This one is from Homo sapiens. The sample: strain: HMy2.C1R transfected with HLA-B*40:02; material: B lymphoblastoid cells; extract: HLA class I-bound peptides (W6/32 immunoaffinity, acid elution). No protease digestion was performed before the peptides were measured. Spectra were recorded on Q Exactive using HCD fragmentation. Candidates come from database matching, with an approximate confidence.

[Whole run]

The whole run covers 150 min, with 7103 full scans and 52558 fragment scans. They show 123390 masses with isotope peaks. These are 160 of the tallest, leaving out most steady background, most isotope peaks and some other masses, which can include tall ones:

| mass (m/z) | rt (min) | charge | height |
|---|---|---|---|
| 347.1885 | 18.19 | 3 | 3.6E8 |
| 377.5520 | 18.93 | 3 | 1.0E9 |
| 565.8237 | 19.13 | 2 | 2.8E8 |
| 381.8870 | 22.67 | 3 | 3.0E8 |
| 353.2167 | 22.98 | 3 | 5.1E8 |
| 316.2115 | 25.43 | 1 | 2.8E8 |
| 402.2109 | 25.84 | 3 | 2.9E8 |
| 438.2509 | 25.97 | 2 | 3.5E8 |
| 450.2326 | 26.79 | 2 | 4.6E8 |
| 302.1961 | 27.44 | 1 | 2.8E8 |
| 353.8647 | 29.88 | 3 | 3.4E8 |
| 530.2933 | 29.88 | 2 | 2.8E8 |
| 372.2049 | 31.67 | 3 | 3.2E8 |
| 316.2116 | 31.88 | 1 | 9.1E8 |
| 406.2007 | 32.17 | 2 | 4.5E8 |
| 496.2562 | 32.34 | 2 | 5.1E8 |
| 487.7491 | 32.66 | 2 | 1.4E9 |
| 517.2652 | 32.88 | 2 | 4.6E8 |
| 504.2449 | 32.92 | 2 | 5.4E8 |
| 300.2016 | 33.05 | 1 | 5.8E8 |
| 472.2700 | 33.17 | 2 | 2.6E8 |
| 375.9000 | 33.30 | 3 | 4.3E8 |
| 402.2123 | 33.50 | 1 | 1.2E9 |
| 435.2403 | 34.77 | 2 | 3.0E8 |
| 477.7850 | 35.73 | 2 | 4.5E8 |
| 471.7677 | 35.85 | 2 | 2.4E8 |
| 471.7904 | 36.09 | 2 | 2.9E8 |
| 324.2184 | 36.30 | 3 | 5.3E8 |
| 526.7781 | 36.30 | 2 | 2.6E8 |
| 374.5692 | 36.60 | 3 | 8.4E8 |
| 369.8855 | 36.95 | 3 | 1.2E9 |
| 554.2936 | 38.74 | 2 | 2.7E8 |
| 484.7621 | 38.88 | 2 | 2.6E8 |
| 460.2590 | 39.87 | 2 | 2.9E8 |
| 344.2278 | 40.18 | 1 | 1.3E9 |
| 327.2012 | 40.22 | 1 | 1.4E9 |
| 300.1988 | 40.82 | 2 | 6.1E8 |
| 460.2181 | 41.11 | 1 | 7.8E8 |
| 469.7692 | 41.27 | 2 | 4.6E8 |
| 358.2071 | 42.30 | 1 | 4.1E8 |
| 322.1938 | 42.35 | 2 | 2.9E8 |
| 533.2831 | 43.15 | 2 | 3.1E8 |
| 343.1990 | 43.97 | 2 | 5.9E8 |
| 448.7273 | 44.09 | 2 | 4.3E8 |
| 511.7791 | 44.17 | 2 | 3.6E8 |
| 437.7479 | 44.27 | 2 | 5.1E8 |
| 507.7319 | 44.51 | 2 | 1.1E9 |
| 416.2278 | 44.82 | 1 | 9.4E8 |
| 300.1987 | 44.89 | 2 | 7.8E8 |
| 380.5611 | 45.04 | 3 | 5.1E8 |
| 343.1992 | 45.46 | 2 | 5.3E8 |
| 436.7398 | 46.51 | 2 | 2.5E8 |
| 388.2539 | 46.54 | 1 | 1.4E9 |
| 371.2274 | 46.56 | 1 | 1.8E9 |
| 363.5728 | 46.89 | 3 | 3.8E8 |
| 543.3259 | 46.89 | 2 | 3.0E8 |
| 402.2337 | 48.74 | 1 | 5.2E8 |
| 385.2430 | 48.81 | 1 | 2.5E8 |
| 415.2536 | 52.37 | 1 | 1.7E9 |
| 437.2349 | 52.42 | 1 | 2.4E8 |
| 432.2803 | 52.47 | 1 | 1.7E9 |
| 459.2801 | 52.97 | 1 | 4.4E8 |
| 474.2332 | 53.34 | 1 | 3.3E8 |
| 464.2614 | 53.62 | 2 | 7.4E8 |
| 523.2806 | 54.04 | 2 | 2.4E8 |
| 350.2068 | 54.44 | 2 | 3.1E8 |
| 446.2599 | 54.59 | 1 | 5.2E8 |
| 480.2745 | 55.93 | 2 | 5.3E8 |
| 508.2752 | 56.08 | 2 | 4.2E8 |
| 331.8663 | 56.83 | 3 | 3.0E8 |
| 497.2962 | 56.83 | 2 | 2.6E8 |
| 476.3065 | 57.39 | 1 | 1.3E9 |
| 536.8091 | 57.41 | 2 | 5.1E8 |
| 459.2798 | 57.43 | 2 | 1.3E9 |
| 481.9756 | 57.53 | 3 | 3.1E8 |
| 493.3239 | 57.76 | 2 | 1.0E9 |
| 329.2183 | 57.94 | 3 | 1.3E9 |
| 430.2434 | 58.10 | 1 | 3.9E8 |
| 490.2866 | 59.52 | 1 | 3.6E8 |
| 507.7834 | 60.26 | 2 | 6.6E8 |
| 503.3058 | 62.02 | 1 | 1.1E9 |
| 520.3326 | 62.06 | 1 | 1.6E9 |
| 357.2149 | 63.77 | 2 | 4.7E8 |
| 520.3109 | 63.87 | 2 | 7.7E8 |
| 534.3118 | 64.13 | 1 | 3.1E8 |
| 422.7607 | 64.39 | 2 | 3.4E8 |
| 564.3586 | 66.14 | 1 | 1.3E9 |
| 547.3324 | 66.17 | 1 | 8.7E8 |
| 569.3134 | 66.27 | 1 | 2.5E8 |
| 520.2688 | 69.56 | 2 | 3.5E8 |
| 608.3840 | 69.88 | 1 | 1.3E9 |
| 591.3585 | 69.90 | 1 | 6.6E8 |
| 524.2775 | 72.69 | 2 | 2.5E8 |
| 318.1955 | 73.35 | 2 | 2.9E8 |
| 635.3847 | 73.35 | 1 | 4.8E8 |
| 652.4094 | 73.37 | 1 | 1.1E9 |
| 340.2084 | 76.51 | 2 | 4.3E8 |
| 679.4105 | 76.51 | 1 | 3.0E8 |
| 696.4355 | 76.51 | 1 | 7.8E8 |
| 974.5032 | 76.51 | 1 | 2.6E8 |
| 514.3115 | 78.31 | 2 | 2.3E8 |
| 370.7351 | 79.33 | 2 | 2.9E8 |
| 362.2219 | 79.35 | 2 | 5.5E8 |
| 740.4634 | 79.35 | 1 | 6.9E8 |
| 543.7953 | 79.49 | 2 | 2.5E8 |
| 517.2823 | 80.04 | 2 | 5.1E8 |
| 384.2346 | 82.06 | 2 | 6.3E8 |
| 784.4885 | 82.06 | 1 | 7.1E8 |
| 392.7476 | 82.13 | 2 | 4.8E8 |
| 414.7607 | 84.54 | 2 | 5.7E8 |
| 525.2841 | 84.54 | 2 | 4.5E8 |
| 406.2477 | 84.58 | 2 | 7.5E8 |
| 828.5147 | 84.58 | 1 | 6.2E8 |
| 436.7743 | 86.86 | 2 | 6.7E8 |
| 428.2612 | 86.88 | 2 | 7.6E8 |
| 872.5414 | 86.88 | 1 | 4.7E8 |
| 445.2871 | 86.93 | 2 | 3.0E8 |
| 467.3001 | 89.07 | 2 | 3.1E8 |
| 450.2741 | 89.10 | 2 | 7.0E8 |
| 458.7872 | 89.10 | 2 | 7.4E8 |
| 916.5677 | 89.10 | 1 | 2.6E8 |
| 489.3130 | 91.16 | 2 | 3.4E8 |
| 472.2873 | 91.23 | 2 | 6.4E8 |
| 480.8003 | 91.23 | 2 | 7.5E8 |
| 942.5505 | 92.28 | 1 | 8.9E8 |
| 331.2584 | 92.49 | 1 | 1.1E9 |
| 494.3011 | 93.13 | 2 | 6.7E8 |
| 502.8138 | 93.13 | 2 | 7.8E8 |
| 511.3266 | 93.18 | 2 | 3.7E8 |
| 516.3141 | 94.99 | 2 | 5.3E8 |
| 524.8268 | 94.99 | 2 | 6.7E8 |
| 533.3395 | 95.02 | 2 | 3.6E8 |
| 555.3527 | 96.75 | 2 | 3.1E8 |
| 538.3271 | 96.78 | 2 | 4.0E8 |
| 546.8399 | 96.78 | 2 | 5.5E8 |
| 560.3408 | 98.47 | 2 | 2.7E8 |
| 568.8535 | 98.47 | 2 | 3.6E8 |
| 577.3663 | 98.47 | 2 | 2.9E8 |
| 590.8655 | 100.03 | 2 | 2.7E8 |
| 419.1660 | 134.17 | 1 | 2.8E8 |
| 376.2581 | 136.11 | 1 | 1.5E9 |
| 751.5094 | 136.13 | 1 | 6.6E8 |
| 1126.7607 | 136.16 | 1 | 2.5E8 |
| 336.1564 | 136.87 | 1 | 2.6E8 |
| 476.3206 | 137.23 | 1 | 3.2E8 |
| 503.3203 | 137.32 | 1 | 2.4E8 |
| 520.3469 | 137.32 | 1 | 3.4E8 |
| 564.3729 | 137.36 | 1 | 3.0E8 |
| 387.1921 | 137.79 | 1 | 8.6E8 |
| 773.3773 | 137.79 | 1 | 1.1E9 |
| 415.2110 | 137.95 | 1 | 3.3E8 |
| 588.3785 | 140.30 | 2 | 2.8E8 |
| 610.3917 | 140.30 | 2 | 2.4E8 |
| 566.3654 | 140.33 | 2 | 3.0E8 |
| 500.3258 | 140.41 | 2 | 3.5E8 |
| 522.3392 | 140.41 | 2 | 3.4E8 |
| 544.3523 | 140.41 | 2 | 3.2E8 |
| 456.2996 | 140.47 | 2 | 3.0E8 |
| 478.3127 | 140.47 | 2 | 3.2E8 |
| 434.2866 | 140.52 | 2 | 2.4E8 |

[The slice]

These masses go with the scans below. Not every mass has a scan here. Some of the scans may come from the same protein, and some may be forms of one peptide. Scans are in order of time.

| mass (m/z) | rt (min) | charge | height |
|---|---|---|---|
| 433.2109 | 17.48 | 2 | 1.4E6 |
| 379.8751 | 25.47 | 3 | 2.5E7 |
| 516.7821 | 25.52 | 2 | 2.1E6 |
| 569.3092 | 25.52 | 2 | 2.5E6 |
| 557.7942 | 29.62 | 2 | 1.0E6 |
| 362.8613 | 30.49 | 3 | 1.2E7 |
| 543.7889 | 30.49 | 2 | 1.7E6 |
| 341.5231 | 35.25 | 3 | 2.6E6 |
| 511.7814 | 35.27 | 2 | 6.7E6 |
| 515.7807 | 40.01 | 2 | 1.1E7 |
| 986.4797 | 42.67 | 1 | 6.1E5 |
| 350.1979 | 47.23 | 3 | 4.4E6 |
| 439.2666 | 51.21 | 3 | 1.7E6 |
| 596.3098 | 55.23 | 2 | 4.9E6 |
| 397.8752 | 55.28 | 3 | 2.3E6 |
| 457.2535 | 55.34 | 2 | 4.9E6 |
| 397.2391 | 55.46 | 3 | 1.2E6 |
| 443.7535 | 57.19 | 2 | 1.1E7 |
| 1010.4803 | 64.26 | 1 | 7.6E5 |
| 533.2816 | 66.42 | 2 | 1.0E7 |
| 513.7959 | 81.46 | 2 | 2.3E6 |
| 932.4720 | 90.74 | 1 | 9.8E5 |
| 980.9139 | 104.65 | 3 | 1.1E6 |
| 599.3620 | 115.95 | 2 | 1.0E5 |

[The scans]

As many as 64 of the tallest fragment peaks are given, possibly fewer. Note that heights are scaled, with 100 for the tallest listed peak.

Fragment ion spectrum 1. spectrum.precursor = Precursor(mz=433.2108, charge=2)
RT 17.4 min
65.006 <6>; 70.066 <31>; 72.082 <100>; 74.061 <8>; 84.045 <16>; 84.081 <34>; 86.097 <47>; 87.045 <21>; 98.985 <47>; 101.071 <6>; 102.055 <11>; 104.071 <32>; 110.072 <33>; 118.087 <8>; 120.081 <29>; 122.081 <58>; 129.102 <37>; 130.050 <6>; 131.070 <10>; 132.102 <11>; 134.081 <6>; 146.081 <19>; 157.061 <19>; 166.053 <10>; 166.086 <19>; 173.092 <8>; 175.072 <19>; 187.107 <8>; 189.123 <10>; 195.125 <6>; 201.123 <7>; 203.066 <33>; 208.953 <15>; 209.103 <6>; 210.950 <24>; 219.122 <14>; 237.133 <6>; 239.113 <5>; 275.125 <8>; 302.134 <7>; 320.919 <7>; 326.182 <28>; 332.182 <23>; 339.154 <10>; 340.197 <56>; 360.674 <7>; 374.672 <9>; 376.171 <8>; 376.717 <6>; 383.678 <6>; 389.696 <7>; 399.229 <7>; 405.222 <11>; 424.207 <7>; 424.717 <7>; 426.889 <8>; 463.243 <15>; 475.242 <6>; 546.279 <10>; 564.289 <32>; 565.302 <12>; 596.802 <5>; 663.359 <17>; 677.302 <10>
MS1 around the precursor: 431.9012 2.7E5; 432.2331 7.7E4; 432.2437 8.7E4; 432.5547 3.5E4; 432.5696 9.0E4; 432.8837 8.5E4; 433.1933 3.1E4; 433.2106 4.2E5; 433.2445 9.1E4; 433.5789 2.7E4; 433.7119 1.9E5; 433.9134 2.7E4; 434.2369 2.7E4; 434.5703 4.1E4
Proposed peptide: SDVTHHAV (0.99)
Annotated peaks: 118.087 (y1); 189.123 (y2); 326.182 (y3); 463.243 (y4); 564.289 (y5); 663.359 (y6); 332.182 (y6^2); 389.696 (y7^2); 203.066 (b2); 302.134 (b3); 677.302 (b6); 339.154 (b6^2); 374.672 (b7^2); 546.279 (y5-18); 175.072 (a2); 424.207 (precursor-18^2); 376.171 (int. THH); 475.242 (int. VTHH); 72.082 (immonium V); 74.061 (immonium T); 110.072 (immonium H)

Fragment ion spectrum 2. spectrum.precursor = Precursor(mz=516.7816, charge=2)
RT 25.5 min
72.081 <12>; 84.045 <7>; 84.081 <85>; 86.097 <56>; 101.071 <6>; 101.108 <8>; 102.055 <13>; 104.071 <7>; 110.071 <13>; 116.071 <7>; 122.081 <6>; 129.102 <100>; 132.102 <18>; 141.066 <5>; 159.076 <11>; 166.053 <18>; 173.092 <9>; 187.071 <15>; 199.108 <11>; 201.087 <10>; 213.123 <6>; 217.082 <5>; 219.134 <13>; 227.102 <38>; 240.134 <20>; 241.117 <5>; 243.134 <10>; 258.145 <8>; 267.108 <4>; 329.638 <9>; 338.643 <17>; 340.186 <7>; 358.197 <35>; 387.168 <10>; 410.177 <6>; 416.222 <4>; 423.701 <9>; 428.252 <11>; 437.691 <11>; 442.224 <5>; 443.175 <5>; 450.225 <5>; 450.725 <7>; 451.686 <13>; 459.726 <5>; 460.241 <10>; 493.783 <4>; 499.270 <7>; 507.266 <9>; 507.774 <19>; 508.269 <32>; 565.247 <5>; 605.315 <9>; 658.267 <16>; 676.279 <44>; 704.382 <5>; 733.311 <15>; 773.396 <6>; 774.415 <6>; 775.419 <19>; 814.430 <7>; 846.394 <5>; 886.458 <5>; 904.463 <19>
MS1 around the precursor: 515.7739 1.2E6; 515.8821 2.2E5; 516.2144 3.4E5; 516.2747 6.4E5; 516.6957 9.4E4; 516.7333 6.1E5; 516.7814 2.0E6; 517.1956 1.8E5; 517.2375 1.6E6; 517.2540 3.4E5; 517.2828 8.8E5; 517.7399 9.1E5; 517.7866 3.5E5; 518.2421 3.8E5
Proposed peptide: KEAVKEESI (0.99)
Annotated peaks: 132.102 (y1); 219.134 (y2); 605.315 (y5); 704.382 (y6); 775.419 (y7); 904.463 (y8); 258.145 (b2); 428.252 (b4); 814.430 (b7); 886.458 (y8-18); 240.134 (b2-18); 241.117 (b2-17); 101.108 (a1); 507.774 (precursor-18^2); 508.269 (precursor-17^2); 72.081 (immonium V); 84.045 (immonium E-18); 84.081 (immonium K-17); 86.097 (immonium L/I); 102.055 (immonium E)

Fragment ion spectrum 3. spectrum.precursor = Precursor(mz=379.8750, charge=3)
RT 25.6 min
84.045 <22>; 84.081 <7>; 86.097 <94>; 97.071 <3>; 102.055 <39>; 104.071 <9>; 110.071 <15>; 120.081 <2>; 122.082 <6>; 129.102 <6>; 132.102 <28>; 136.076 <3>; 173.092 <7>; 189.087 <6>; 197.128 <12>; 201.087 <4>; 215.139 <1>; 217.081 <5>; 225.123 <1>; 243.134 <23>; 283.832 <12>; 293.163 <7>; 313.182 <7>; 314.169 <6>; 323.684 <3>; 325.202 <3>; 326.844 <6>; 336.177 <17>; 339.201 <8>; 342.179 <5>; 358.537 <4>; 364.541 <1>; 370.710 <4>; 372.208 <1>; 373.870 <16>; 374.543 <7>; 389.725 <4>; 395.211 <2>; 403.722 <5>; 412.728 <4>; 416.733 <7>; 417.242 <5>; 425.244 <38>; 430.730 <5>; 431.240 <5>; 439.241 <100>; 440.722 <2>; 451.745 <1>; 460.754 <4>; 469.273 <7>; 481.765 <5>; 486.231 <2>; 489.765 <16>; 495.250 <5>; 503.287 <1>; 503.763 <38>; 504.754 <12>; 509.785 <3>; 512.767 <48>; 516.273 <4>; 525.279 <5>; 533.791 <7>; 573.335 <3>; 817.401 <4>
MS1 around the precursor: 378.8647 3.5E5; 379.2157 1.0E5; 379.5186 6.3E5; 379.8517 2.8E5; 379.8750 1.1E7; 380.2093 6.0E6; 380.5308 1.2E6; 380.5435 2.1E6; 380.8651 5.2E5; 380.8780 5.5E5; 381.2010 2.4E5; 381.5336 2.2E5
Proposed peptide: AENRRLHEL (0.99)
Annotated peaks: 132.102 (y1); 469.273 (y7^2); 313.182 (y7^3); 533.791 (y8^2); 201.087 (b2); 314.169 (b5^2); 370.710 (b6^2); 439.241 (b7^2); 503.763 (b8^2); 243.134 (y2-18); 460.754 (y7-17^2); 525.279 (y8-17^2); 430.730 (b7-17^2); 495.250 (b8-17^2); 173.092 (a2); 373.870 (precursor-18^3); 84.045 (immonium E-18); 86.097 (immonium L/I); 102.055 (immonium E); 110.071 (immonium H)

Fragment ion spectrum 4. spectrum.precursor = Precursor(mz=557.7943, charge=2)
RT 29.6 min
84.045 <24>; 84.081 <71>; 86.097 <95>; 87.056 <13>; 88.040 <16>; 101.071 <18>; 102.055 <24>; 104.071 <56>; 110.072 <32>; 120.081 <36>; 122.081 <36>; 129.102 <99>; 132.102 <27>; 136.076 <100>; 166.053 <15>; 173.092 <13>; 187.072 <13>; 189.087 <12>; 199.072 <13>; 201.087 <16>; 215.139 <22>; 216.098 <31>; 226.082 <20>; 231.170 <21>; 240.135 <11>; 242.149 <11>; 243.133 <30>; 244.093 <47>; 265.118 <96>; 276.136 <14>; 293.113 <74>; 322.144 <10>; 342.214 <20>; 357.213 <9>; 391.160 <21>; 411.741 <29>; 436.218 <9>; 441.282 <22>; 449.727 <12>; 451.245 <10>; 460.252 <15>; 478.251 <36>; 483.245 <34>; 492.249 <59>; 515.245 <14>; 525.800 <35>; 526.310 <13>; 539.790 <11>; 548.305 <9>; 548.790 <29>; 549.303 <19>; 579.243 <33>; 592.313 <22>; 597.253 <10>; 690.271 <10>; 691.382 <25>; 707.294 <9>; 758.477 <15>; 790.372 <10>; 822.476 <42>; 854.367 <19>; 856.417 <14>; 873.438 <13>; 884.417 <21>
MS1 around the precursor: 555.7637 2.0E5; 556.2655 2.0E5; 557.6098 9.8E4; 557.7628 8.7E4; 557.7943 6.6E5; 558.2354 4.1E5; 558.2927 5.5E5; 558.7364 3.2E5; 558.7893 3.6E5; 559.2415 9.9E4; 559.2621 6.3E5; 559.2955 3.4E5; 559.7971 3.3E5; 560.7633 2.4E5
Proposed peptide: YETSKM[Oxidation]KVL (0.90)
Annotated peaks: 132.102 (y1); 231.170 (y2); 822.476 (y7); 411.741 (y7^2); 293.113 (b2); 884.417 (b7); 492.249 (b8^2); 758.477 (y7-64); 483.245 (b8-18^2); 265.118 (a2); 548.790 (precursor-18^2); 84.045 (immonium E-18); 84.081 (immonium K-17); 86.097 (immonium L/I); 102.055 (immonium E); 136.076 (immonium Y)

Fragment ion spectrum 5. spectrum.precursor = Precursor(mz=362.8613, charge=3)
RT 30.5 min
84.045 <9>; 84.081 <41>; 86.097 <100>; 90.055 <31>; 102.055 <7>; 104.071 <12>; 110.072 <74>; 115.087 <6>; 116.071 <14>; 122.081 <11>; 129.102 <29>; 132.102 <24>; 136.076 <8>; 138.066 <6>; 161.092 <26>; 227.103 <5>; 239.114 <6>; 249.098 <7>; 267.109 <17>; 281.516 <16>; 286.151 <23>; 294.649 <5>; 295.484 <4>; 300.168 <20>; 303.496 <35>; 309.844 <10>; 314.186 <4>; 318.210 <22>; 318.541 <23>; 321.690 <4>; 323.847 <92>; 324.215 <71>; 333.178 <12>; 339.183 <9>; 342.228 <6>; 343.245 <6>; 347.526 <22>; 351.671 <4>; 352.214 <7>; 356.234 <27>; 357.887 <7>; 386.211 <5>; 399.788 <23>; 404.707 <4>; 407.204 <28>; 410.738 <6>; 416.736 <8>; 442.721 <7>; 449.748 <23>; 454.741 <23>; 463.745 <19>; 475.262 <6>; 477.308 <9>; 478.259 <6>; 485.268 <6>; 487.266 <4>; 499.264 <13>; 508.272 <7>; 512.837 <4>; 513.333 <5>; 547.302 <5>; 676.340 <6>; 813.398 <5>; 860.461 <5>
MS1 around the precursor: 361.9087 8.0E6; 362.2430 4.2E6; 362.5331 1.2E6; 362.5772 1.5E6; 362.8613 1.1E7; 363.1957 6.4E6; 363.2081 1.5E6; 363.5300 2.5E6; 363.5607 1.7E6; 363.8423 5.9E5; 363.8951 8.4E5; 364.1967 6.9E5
Proposed peptide: HEFRDKLAA (0.99)
Annotated peaks: 90.055 (y1); 161.092 (y2); 410.738 (y7^2); 475.262 (y8^2); 267.109 (b2); 813.398 (b6); 407.204 (b6^2); 463.745 (b7^2); 499.264 (b8^2); 249.098 (b2-18); 454.741 (b7-18^2); 239.114 (a2); 547.302 (int. FRDK); 84.045 (immonium E-18); 84.081 (immonium K-17); 86.097 (immonium L/I); 102.055 (immonium E); 110.072 (immonium H)

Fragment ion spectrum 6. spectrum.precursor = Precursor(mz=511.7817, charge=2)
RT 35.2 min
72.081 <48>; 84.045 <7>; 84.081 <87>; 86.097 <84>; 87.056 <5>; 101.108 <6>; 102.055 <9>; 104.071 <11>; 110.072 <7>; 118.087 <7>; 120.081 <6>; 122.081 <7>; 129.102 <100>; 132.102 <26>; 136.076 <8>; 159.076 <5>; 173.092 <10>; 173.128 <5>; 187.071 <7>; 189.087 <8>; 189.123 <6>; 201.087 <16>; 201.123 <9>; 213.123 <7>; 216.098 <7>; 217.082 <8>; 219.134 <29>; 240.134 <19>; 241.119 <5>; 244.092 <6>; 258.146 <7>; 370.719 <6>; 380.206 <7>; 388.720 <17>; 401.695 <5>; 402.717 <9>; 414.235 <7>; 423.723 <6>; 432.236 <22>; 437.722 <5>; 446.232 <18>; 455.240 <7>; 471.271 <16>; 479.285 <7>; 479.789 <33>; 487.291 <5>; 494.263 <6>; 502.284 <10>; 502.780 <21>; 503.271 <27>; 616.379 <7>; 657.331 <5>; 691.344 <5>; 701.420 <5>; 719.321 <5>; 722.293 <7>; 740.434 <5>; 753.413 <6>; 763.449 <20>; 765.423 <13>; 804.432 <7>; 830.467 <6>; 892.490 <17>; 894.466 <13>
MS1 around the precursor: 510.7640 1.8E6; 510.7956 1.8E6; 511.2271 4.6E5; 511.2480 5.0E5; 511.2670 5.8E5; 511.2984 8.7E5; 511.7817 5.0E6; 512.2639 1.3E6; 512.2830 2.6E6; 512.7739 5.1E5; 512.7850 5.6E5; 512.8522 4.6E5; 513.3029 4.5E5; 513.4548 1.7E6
Proposed peptide: KETKGM[Oxidation]ISL (0.99)
Annotated peaks: 132.102 (y1); 219.134 (y2); 765.423 (y7); 894.466 (y8); 258.146 (b2); 487.291 (b4); 691.344 (b6); 804.432 (b7); 402.717 (b7^2); 446.232 (b8^2); 201.123 (y2-18); 701.420 (y7-64); 830.467 (y8-64); 240.134 (b2-18); 241.119 (b2-17); 740.434 (b7-64); 437.722 (b8-17^2); 101.108 (a1); 502.780 (precursor-18^2); 503.271 (precursor-17^2); 84.045 (immonium E-18); 84.081 (immonium K-17); 86.097 (immonium L/I); 102.055 (immonium E)

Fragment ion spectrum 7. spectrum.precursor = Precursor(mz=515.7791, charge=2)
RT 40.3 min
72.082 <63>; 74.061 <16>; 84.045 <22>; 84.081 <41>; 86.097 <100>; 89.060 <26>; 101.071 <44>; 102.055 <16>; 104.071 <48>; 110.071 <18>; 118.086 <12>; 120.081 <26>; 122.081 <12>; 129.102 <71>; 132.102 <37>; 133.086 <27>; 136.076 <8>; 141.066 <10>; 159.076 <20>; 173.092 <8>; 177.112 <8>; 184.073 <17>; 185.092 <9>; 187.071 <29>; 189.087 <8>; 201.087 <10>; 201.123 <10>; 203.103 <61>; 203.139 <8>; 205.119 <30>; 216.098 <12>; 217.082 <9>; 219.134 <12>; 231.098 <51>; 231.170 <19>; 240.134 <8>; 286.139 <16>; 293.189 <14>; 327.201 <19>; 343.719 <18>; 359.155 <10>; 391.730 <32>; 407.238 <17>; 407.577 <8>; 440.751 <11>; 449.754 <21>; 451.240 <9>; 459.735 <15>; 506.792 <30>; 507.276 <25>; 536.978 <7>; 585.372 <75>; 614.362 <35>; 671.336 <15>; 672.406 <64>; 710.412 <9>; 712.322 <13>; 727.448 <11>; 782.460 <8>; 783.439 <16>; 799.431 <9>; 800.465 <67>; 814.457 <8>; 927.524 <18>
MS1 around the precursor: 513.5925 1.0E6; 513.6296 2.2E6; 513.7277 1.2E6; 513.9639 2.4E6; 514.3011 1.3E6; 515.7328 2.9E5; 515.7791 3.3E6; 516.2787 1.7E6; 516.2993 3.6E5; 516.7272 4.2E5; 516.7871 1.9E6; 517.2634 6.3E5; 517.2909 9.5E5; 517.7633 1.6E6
Proposed peptide: TEQSPTRVL (0.99)
Annotated peaks: 132.102 (y1); 231.170 (y2); 585.372 (y5); 293.189 (y5^2); 672.406 (y6); 800.465 (y7); 231.098 (b2); 359.155 (b3); 782.460 (y7-18); 783.439 (y7-17); 391.730 (y7-18^2); 74.061 (a1); 203.103 (a2); 185.092 (int. SP); 216.098 (int. QS); 286.139 (int. SPT); 72.082 (immonium V); 84.045 (immonium E-18); 86.097 (immonium L/I); 101.071 (immonium Q); 102.055 (immonium E)

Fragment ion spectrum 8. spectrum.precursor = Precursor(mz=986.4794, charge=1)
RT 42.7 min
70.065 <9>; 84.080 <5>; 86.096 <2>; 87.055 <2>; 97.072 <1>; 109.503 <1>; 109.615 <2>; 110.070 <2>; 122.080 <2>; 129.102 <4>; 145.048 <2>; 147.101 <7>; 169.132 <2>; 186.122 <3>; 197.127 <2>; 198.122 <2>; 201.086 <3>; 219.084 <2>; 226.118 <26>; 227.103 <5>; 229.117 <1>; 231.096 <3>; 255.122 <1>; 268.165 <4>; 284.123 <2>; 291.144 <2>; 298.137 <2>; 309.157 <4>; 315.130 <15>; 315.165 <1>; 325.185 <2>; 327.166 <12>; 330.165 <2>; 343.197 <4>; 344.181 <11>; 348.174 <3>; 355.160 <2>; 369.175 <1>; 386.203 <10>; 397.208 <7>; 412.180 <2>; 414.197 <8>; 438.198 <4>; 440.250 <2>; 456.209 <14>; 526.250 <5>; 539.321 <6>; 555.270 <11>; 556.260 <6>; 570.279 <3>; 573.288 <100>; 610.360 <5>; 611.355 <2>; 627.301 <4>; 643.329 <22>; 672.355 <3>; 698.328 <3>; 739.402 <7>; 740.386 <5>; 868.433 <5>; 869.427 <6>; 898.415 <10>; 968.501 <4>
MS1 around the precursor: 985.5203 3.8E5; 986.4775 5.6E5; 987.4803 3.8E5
Proposed peptide: AENVPQTEV (0.99)
Annotated peaks: 348.174 (y3); 573.288 (y5); 672.355 (y6); 201.086 (b2); 315.130 (b3); 414.197 (b4); 229.117 (y2-18); 330.165 (y3-18); 555.270 (y5-18); 556.260 (y5-17); 898.415 (y8-17); 386.203 (a4); 169.132 (int. VP-28); 197.127 (int. VP); 198.122 (int. PQ-28); 226.118 (int. PQ); 231.096 (int. TE); 309.157 (int. PQT-18); 325.185 (int. VPQ); 327.166 (int. PQT); 456.209 (int. PQTE); 70.065 (immonium P); 87.055 (immonium N)
Likely interfering peptide: KDVPVAEEV (1+), giving 343.197 (b3); 440.250 (b4); 539.321 (b5); 643.329 (y6); 739.402 (b7); 868.433 (b8)

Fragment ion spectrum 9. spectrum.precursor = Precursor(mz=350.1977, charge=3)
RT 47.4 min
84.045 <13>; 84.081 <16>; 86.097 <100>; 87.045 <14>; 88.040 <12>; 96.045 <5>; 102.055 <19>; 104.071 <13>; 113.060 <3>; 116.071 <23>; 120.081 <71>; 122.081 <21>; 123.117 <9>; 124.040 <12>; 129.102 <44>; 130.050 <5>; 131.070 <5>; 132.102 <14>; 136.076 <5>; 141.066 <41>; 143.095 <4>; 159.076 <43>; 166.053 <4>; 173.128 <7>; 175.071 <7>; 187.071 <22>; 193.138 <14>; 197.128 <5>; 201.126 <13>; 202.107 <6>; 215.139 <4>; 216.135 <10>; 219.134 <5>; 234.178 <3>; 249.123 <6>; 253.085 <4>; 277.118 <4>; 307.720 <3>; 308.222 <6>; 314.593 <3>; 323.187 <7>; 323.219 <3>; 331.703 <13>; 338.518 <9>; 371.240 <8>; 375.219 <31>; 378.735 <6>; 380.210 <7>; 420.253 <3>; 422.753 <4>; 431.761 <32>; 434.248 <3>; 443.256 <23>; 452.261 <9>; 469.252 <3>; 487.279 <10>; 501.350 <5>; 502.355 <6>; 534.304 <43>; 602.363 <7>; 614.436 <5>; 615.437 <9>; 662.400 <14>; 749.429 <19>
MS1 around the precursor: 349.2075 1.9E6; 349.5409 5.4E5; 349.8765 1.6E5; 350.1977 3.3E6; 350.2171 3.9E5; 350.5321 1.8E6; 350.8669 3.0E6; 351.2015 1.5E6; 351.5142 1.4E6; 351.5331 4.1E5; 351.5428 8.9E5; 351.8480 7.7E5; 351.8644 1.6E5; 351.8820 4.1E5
Proposed peptide: GELSKYRVP (0.99)
Annotated peaks: 116.071 (y1); 215.139 (y2); 371.240 (y3); 534.304 (y4); 662.400 (y5); 331.703 (y5^2); 749.429 (y6); 375.219 (y6^2); 431.761 (y7^2); 187.071 (b2); 197.128 (y2-18); 323.187 (y5-17^2); 422.753 (y7-18^2); 487.279 (y8-18^2); 159.076 (a2); 216.135 (int. SK); 84.045 (immonium E-18); 84.081 (immonium K-17); 86.097 (immonium L/I); 102.055 (immonium E); 136.076 (immonium Y)

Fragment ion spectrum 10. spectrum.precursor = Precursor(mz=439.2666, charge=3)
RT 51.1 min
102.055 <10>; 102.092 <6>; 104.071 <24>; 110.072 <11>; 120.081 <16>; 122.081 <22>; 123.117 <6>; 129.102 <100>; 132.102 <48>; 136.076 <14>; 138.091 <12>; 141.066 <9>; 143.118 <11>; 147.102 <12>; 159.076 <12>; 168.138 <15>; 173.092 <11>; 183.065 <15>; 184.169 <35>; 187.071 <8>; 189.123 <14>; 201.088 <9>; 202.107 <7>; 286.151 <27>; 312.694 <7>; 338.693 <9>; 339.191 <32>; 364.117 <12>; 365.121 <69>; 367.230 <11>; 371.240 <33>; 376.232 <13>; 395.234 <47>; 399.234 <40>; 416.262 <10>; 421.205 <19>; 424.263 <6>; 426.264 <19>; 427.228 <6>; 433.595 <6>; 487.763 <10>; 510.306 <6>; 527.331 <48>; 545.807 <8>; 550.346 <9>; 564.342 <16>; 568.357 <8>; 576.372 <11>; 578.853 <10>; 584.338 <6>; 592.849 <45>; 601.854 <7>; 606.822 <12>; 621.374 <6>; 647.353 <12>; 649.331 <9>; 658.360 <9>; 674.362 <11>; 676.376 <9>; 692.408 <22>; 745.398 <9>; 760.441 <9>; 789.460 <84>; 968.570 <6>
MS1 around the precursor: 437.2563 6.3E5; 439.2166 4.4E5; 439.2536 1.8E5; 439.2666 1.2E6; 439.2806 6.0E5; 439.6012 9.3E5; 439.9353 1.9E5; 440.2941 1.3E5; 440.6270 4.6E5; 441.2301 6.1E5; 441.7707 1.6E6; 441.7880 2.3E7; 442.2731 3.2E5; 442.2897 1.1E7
Proposed peptide: RELKPARIYGL (0.99)
Annotated peaks: 132.102 (y1); 189.123 (y2); 621.374 (y5); 692.408 (y6); 789.460 (y7); 395.234 (y7^2); 286.151 (b2); 399.234 (b3); 527.331 (b4); 312.694 (b5^2); 426.264 (b7^2); 564.342 (b9^2); 592.849 (b10^2); 510.306 (b4-17); 584.338 (b10-17^2); 371.240 (a3); 433.595 (precursor-17^3); 102.055 (immonium E); 136.076 (immonium Y)

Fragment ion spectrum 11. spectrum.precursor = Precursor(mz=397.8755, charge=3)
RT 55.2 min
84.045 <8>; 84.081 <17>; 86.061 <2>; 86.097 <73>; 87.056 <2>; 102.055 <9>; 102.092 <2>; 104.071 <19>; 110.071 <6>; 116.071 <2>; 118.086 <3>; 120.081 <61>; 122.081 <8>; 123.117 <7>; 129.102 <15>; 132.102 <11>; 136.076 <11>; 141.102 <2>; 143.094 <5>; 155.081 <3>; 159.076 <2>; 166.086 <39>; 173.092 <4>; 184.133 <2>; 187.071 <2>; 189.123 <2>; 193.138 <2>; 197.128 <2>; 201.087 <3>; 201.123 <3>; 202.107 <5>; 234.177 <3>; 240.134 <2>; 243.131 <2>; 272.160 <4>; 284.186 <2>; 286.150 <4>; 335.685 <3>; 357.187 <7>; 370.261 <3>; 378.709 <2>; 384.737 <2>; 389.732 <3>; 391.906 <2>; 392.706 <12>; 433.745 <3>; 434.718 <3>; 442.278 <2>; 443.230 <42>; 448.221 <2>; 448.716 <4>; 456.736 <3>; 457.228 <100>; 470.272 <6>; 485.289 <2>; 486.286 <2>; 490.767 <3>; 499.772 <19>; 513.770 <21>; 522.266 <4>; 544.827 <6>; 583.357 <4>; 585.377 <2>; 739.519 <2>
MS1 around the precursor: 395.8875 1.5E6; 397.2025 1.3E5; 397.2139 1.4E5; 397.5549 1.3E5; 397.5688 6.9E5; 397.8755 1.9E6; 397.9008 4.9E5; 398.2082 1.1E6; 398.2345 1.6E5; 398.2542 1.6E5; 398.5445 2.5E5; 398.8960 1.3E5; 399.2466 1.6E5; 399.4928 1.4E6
Proposed peptide: RELDRNELF (0.90)
Annotated peaks: 166.086 (y1); 286.150 (b2); 335.685 (b5^2); 392.706 (b6^2); 457.228 (b7^2); 513.770 (b8^2); 448.221 (b7-18^2); 448.716 (b7-17^2); 84.045 (immonium E-18); 86.097 (immonium L/I); 87.056 (immonium N); 102.055 (immonium E); 120.081 (immonium F)

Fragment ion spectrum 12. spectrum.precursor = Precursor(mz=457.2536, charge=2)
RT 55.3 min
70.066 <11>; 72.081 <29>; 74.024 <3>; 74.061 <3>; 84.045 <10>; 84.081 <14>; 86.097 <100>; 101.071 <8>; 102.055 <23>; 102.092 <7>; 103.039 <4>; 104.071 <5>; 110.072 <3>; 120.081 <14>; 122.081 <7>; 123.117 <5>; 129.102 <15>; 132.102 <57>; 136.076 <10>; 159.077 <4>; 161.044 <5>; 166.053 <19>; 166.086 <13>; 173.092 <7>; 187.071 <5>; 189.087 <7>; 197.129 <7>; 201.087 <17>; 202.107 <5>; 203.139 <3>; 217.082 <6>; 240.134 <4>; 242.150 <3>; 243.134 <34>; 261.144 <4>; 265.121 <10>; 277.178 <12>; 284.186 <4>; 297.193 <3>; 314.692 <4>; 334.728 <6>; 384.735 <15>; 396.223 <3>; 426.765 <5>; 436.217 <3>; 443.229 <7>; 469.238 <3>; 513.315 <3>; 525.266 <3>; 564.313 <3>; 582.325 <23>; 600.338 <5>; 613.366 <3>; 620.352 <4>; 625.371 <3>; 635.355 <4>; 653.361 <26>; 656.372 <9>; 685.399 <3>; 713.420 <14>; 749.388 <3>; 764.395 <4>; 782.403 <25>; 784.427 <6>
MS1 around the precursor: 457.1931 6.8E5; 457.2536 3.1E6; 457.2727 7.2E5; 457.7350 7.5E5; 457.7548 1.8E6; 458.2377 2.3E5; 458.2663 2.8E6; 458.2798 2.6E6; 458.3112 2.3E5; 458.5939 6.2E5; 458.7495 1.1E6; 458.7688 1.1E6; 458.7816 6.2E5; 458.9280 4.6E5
Proposed peptide: KEGPGLAEL (0.99)
Annotated peaks: 132.102 (y1); 261.144 (y2); 469.238 (b5); 582.325 (b6); 653.361 (b7); 782.403 (b8); 243.134 (y2-18); 240.134 (b2-18); 564.313 (b6-18); 635.355 (b7-18); 764.395 (b8-18); 159.077 (int. EG-28); 173.092 (int. AE-28); 187.071 (int. EG); 201.087 (int. AE); 242.150 (int. GLA); 70.066 (immonium P); 84.045 (immonium E-18); 84.081 (immonium K-17); 86.097 (immonium L/I); 102.055 (immonium E)

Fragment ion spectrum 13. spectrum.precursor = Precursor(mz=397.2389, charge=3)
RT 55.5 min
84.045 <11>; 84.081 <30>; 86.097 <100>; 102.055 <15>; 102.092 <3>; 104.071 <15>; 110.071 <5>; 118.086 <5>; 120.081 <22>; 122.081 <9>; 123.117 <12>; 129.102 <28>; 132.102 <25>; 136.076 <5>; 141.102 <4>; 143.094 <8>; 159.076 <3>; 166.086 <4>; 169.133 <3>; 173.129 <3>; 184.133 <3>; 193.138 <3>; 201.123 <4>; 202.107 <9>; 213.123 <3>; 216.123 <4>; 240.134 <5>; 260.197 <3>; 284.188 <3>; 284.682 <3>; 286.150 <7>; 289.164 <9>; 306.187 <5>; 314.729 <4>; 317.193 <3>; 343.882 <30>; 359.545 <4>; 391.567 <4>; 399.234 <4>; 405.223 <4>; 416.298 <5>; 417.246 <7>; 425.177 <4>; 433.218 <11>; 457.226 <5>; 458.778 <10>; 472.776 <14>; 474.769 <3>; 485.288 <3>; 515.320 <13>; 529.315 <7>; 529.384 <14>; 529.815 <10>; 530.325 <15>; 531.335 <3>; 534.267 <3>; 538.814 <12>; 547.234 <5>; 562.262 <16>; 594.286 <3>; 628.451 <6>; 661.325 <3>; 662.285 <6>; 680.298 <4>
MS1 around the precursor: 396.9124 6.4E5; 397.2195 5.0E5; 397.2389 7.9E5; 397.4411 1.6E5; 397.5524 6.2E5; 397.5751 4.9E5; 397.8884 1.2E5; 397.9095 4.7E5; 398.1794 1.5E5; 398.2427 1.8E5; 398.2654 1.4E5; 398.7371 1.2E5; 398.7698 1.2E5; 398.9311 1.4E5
Proposed peptide: REFEVLRKL (0.99)
Annotated peaks: 132.102 (y1); 260.197 (y2); 416.298 (y3); 529.384 (y4); 628.451 (y5); 314.729 (y5^2); 286.150 (b2); 433.218 (b3); 562.262 (b4); 661.325 (b5); 405.223 (a3); 534.267 (a4); 391.567 (precursor-17^3); 84.045 (immonium E-18); 84.081 (immonium K-17); 86.097 (immonium L/I); 102.055 (immonium E); 120.081 (immonium F)

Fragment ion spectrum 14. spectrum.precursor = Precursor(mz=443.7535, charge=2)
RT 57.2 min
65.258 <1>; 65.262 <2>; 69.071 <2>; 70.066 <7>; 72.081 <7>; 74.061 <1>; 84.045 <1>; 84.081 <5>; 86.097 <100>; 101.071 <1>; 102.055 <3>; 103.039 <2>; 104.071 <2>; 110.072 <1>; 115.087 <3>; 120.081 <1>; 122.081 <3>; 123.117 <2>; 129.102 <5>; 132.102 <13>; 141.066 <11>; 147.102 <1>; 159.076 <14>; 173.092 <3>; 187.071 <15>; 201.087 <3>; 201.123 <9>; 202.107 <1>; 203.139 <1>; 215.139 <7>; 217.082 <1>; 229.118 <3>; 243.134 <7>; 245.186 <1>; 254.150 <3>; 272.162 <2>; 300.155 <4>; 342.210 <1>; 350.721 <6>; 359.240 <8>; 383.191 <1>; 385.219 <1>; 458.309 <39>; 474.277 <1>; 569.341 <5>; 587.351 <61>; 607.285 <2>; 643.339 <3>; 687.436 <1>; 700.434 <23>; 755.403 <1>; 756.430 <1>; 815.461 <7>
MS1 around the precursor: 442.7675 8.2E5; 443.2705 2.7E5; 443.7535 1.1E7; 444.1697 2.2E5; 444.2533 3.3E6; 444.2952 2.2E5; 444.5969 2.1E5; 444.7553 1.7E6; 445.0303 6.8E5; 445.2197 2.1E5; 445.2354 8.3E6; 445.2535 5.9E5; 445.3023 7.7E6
Proposed peptide: ADIEVRAL (0.99)
Annotated peaks: 132.102 (y1); 203.139 (y2); 359.240 (y3); 458.309 (y4); 587.351 (y5); 700.434 (y6); 350.721 (y6^2); 815.461 (y7); 187.071 (b2); 300.155 (b3); 755.403 (b7); 342.210 (y3-17); 569.341 (y5-18); 159.076 (a2); 272.162 (a3); 201.123 (int. DI-28); 215.139 (int. IE-28); 229.118 (int. DI); 243.134 (int. IE); 385.219 (int. EVR); 72.081 (immonium V); 84.045 (immonium E-18); 86.097 (immonium L/I); 102.055 (immonium E)

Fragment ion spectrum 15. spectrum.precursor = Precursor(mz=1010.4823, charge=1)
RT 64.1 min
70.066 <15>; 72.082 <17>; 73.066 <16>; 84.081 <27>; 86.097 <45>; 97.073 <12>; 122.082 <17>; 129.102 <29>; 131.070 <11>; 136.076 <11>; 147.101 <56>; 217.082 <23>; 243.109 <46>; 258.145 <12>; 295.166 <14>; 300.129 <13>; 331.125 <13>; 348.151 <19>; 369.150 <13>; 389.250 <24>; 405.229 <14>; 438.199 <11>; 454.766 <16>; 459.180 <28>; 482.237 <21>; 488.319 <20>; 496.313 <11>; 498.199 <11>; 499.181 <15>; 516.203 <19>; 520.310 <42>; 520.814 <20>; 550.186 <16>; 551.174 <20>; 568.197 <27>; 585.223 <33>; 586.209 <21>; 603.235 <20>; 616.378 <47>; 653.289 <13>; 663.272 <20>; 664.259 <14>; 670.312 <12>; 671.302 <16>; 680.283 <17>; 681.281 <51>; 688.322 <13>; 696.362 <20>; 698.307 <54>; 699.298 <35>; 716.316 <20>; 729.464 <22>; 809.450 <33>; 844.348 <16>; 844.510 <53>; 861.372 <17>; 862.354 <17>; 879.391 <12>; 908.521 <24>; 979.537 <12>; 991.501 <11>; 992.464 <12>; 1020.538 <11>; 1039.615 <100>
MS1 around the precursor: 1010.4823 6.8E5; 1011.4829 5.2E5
Proposed peptide: SENQGSIYL (0.99)
Annotated peaks: 295.166 (y2); 217.082 (b2); 331.125 (b3); 459.180 (b4); 516.203 (b5); 603.235 (b6); 716.316 (b7); 879.391 (b8); 498.199 (b5-18); 499.181 (b5-17); 585.223 (b6-18); 586.209 (b6-17); 698.307 (b7-18); 699.298 (b7-17); 861.372 (b8-18); 862.354 (b8-17); 688.322 (a7); 992.464 (precursor-18); 258.145 (int. GSI); 300.129 (int. NQG); 86.097 (immonium L/I); 136.076 (immonium Y)

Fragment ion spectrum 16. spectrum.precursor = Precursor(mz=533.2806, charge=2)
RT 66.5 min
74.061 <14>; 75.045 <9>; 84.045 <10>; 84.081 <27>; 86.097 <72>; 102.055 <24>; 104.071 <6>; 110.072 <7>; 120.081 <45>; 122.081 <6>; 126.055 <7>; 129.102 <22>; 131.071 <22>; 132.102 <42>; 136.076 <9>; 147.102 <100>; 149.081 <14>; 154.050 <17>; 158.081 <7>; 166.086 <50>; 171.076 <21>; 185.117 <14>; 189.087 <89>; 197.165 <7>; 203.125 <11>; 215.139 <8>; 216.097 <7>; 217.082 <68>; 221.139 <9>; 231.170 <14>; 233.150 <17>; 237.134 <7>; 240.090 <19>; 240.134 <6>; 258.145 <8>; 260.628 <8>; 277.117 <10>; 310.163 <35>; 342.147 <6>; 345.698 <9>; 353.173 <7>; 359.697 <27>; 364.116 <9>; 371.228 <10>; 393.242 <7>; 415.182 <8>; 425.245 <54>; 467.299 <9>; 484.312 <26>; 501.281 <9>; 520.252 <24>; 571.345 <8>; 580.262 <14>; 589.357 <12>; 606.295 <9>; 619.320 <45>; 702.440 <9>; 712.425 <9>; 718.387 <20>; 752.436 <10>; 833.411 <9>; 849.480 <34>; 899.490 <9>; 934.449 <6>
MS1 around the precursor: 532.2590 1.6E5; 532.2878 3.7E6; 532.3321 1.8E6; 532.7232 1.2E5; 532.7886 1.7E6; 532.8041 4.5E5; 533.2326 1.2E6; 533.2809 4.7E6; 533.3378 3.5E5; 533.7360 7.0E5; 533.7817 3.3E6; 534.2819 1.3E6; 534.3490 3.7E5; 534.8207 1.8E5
Proposed peptide: SEM[Oxidation]IDKLTL (0.99)
Annotated peaks: 132.102 (y1); 233.150 (y2); 589.357 (y5); 702.440 (y6); 849.480 (y7); 425.245 (y7^2); 217.082 (b2); 364.116 (b3); 833.411 (b7); 934.449 (b8); 215.139 (y2-18); 571.345 (y5-18); 393.242 (y7-64^2); 189.087 (a2); 501.281 (precursor-64^2); 74.061 (immonium T); 84.045 (immonium E-18); 84.081 (immonium K-17); 86.097 (immonium L/I); 102.055 (immonium E)

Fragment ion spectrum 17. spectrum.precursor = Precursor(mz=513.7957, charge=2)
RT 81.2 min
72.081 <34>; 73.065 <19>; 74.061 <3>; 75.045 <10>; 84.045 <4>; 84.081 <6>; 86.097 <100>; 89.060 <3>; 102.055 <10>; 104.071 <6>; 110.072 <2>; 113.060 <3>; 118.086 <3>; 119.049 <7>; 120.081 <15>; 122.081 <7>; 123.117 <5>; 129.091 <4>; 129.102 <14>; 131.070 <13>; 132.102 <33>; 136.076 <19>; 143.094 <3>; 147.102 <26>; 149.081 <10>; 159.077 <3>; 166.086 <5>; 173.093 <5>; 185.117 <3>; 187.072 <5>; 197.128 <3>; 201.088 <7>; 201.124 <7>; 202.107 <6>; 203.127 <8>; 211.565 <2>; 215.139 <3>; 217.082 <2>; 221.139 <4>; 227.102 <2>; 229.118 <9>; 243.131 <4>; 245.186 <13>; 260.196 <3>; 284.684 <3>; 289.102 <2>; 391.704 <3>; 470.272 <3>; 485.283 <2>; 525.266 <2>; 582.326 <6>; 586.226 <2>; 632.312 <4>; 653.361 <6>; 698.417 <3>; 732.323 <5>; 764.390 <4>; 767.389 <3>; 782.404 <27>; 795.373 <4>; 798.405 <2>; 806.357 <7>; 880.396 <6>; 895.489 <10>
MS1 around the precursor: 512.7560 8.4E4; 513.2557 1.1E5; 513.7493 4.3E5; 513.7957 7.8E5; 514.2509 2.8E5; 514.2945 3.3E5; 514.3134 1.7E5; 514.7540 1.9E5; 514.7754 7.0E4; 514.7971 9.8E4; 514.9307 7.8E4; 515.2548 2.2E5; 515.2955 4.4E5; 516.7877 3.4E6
Compared with scan 12, the neutral mass is about 113.08 Da heavier. Recurring here: that scan's b6, b7, b8 and y1.
Proposed peptide: KEGPGLAELL (0.90)
Annotated peaks: 132.102 (y1); 245.186 (y2); 582.326 (b6); 653.361 (b7); 782.404 (b8); 391.704 (b8^2); 895.489 (b9); 764.390 (b8-18); 84.045 (immonium E-18); 84.081 (immonium K-17); 86.097 (immonium L/I); 102.055 (immonium E)

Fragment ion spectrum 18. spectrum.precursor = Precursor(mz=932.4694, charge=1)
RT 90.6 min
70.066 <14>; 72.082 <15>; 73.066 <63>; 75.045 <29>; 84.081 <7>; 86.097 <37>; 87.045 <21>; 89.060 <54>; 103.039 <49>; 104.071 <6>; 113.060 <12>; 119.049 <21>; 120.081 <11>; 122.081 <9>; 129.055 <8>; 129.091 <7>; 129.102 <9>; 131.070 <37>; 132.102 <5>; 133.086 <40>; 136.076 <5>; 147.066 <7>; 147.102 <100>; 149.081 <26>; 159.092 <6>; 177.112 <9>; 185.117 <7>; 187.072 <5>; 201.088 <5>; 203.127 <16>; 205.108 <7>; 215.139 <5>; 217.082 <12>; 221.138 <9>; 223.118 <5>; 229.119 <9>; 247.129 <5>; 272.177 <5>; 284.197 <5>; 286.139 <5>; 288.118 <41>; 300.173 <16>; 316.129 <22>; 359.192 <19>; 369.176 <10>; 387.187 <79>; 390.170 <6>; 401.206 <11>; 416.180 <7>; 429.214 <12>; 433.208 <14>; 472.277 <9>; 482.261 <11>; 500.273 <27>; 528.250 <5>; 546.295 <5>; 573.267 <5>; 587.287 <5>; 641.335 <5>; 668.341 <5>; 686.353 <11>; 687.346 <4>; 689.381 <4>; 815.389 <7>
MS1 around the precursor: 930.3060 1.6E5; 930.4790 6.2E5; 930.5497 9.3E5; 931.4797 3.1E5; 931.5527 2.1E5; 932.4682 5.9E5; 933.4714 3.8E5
Proposed peptide: SEAVIWEV (0.98)
Annotated peaks: 247.129 (y2); 433.208 (y3); 546.295 (y4); 217.082 (b2); 288.118 (b3); 387.187 (b4); 500.273 (b5); 686.353 (b6); 815.389 (b7); 229.119 (y2-18); 369.176 (b4-18); 482.261 (b5-18); 668.341 (b6-18); 359.192 (a4); 472.277 (a5); 284.197 (int. AVI); 429.214 (int. IWE); 72.082 (immonium V); 86.097 (immonium L/I); 159.092 (immonium W)

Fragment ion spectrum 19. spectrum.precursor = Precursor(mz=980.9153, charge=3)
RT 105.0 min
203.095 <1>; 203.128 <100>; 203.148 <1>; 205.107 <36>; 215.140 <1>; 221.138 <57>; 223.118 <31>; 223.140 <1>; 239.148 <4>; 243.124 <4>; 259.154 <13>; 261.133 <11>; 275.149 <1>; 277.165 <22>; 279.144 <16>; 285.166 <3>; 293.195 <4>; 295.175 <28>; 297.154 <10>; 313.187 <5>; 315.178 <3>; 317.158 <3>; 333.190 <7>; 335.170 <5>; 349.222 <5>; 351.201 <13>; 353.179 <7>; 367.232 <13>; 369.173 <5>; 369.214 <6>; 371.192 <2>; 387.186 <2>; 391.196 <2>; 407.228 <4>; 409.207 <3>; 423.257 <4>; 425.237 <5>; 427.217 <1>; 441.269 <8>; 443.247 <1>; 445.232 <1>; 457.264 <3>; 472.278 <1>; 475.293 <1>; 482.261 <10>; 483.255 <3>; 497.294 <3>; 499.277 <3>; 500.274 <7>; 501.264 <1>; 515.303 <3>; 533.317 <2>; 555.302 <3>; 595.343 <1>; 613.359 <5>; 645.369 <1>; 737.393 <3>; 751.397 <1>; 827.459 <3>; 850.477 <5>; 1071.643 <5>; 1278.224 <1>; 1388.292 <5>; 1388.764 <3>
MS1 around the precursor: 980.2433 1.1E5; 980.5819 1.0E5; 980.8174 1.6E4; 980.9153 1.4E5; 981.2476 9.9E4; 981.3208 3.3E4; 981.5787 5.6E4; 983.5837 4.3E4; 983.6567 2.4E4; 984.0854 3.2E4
Proposed peptide: unknown

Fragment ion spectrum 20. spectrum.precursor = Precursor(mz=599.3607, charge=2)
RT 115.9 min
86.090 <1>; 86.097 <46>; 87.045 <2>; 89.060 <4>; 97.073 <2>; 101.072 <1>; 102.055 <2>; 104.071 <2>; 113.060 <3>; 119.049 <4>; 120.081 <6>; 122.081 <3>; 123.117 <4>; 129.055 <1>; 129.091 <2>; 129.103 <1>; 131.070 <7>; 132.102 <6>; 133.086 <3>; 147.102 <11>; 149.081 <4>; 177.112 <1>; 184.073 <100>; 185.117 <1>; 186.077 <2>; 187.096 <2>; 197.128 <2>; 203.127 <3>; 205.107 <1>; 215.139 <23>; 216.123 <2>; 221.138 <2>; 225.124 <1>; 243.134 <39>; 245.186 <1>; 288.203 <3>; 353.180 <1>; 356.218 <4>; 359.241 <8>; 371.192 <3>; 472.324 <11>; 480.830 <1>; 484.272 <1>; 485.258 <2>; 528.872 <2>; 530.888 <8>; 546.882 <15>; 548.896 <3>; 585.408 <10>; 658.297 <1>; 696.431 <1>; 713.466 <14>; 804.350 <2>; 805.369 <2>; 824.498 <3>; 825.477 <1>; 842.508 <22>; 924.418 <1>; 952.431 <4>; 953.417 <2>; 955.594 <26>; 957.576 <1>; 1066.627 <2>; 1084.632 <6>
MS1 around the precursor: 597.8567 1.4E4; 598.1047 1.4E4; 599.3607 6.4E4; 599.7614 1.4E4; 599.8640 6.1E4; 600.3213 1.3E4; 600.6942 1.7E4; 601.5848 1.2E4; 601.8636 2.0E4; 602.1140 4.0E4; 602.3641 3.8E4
Proposed peptide: IEIEQLLARL (0.90)
Annotated peaks: 132.102 (y1); 288.203 (y2); 359.241 (y3); 472.324 (y4); 585.408 (y5); 713.466 (y6); 842.508 (y7); 955.594 (y8); 1084.632 (y9); 243.134 (b2); 356.218 (b3); 485.258 (b4); 1066.627 (b9); 824.498 (y7-18); 825.477 (y7-17); 225.124 (b2-18); 215.139 (a2); 353.180 (int. IEQ-18); 371.192 (int. IEQ); 86.097 (immonium L/I); 101.072 (immonium Q); 102.055 (immonium E)

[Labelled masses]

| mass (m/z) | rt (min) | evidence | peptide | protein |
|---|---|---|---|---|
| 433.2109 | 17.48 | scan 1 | SDVTHHAV | HECTD1 |
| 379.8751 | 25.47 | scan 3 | AENRRLHEL | MRPS26 |
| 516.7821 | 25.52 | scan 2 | KEAVKEESI | OPA1 |
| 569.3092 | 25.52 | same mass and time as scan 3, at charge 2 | AENRRLHEL | MRPS26 |
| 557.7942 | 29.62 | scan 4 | YETSKM[Oxidation]KVL | MAGED2 |
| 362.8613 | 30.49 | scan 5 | HEFRDKLAA | CDKN3 |
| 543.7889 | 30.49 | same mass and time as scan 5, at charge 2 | HEFRDKLAA | CDKN3 |
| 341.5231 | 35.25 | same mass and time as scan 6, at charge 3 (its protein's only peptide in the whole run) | KETKGM[Oxidation]ISL | MPP1 (rests on one peptide) |
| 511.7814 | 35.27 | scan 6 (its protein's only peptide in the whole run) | KETKGM[Oxidation]ISL | MPP1 (rests on one peptide) |
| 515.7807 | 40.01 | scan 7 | TEQSPTRVL | GUSB |
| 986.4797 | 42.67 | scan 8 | AENVPQTEV | HECTD1 |
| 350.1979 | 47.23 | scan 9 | GELSKYRVP | CDKN3 |
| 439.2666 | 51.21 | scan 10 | RELKPARIYGL | ATP5F1C |
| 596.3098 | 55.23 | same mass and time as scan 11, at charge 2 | RELDRNELF | OPA1 |
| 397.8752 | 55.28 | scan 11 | RELDRNELF | OPA1 |
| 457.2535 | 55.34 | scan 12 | KEGPGLAEL | VPS51 |
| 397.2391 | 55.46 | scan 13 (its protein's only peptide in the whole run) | REFEVLRKL | IKBKE (rests on one peptide) |
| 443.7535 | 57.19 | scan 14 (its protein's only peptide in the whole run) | ADIEVRAL | GTPBP3 (rests on one peptide) |
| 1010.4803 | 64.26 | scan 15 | SENQGSIYL | REXO5 |
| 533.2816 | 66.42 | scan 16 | SEM[Oxidation]IDKLTL | ATP5F1C |
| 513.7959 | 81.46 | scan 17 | KEGPGLAELL | VPS51 |
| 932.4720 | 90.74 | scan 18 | SEAVIWEV | MAGED2 (or a close relative) |
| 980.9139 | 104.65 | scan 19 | unlabelled | - |
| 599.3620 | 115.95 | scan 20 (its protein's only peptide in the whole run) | IEIEQLLARL | GOSR1 (rests on one peptide) |

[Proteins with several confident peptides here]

- Scans 1 and 8: 2 peptides of E3 ubiquitin-protein ligase HECTD1 (HECTD1, Q9ULT8). These scans cover residues 1432-1440 and 1720-1727 of its 2610 residues.
- Scans 2 and 11: 2 peptides of Dynamin-like GTPase OPA1, mitochondrial (OPA1, O60313). These scans cover residues 586-594 and 701-709 of its 960 residues.
- Scans 4 and 18: 2 peptides of Melanoma-associated antigen D2 (MAGED2, Q9UNF1). These scans cover residues 387-394 and 449-457 of its 606 residues. 1 of the peptides could also come from a close relative.
- Scans 5 and 9: 2 peptides of Cyclin-dependent kinase inhibitor 3 (CDKN3, Q16667). These scans cover residues 82-90 and 190-198 of its 212 residues.
- Scans 10 and 16: 2 peptides of ATP synthase F(1) complex subunit gamma, mitochondrial (ATP5F1C, P36542). These scans cover residues 61-71 and 265-273 of its 298 residues.
- Scans 12 and 17: 2 peptides of Vacuolar protein sorting-associated protein 51 homolog (VPS51, Q9UID3). These scans cover residues 437-446 of its 782 residues.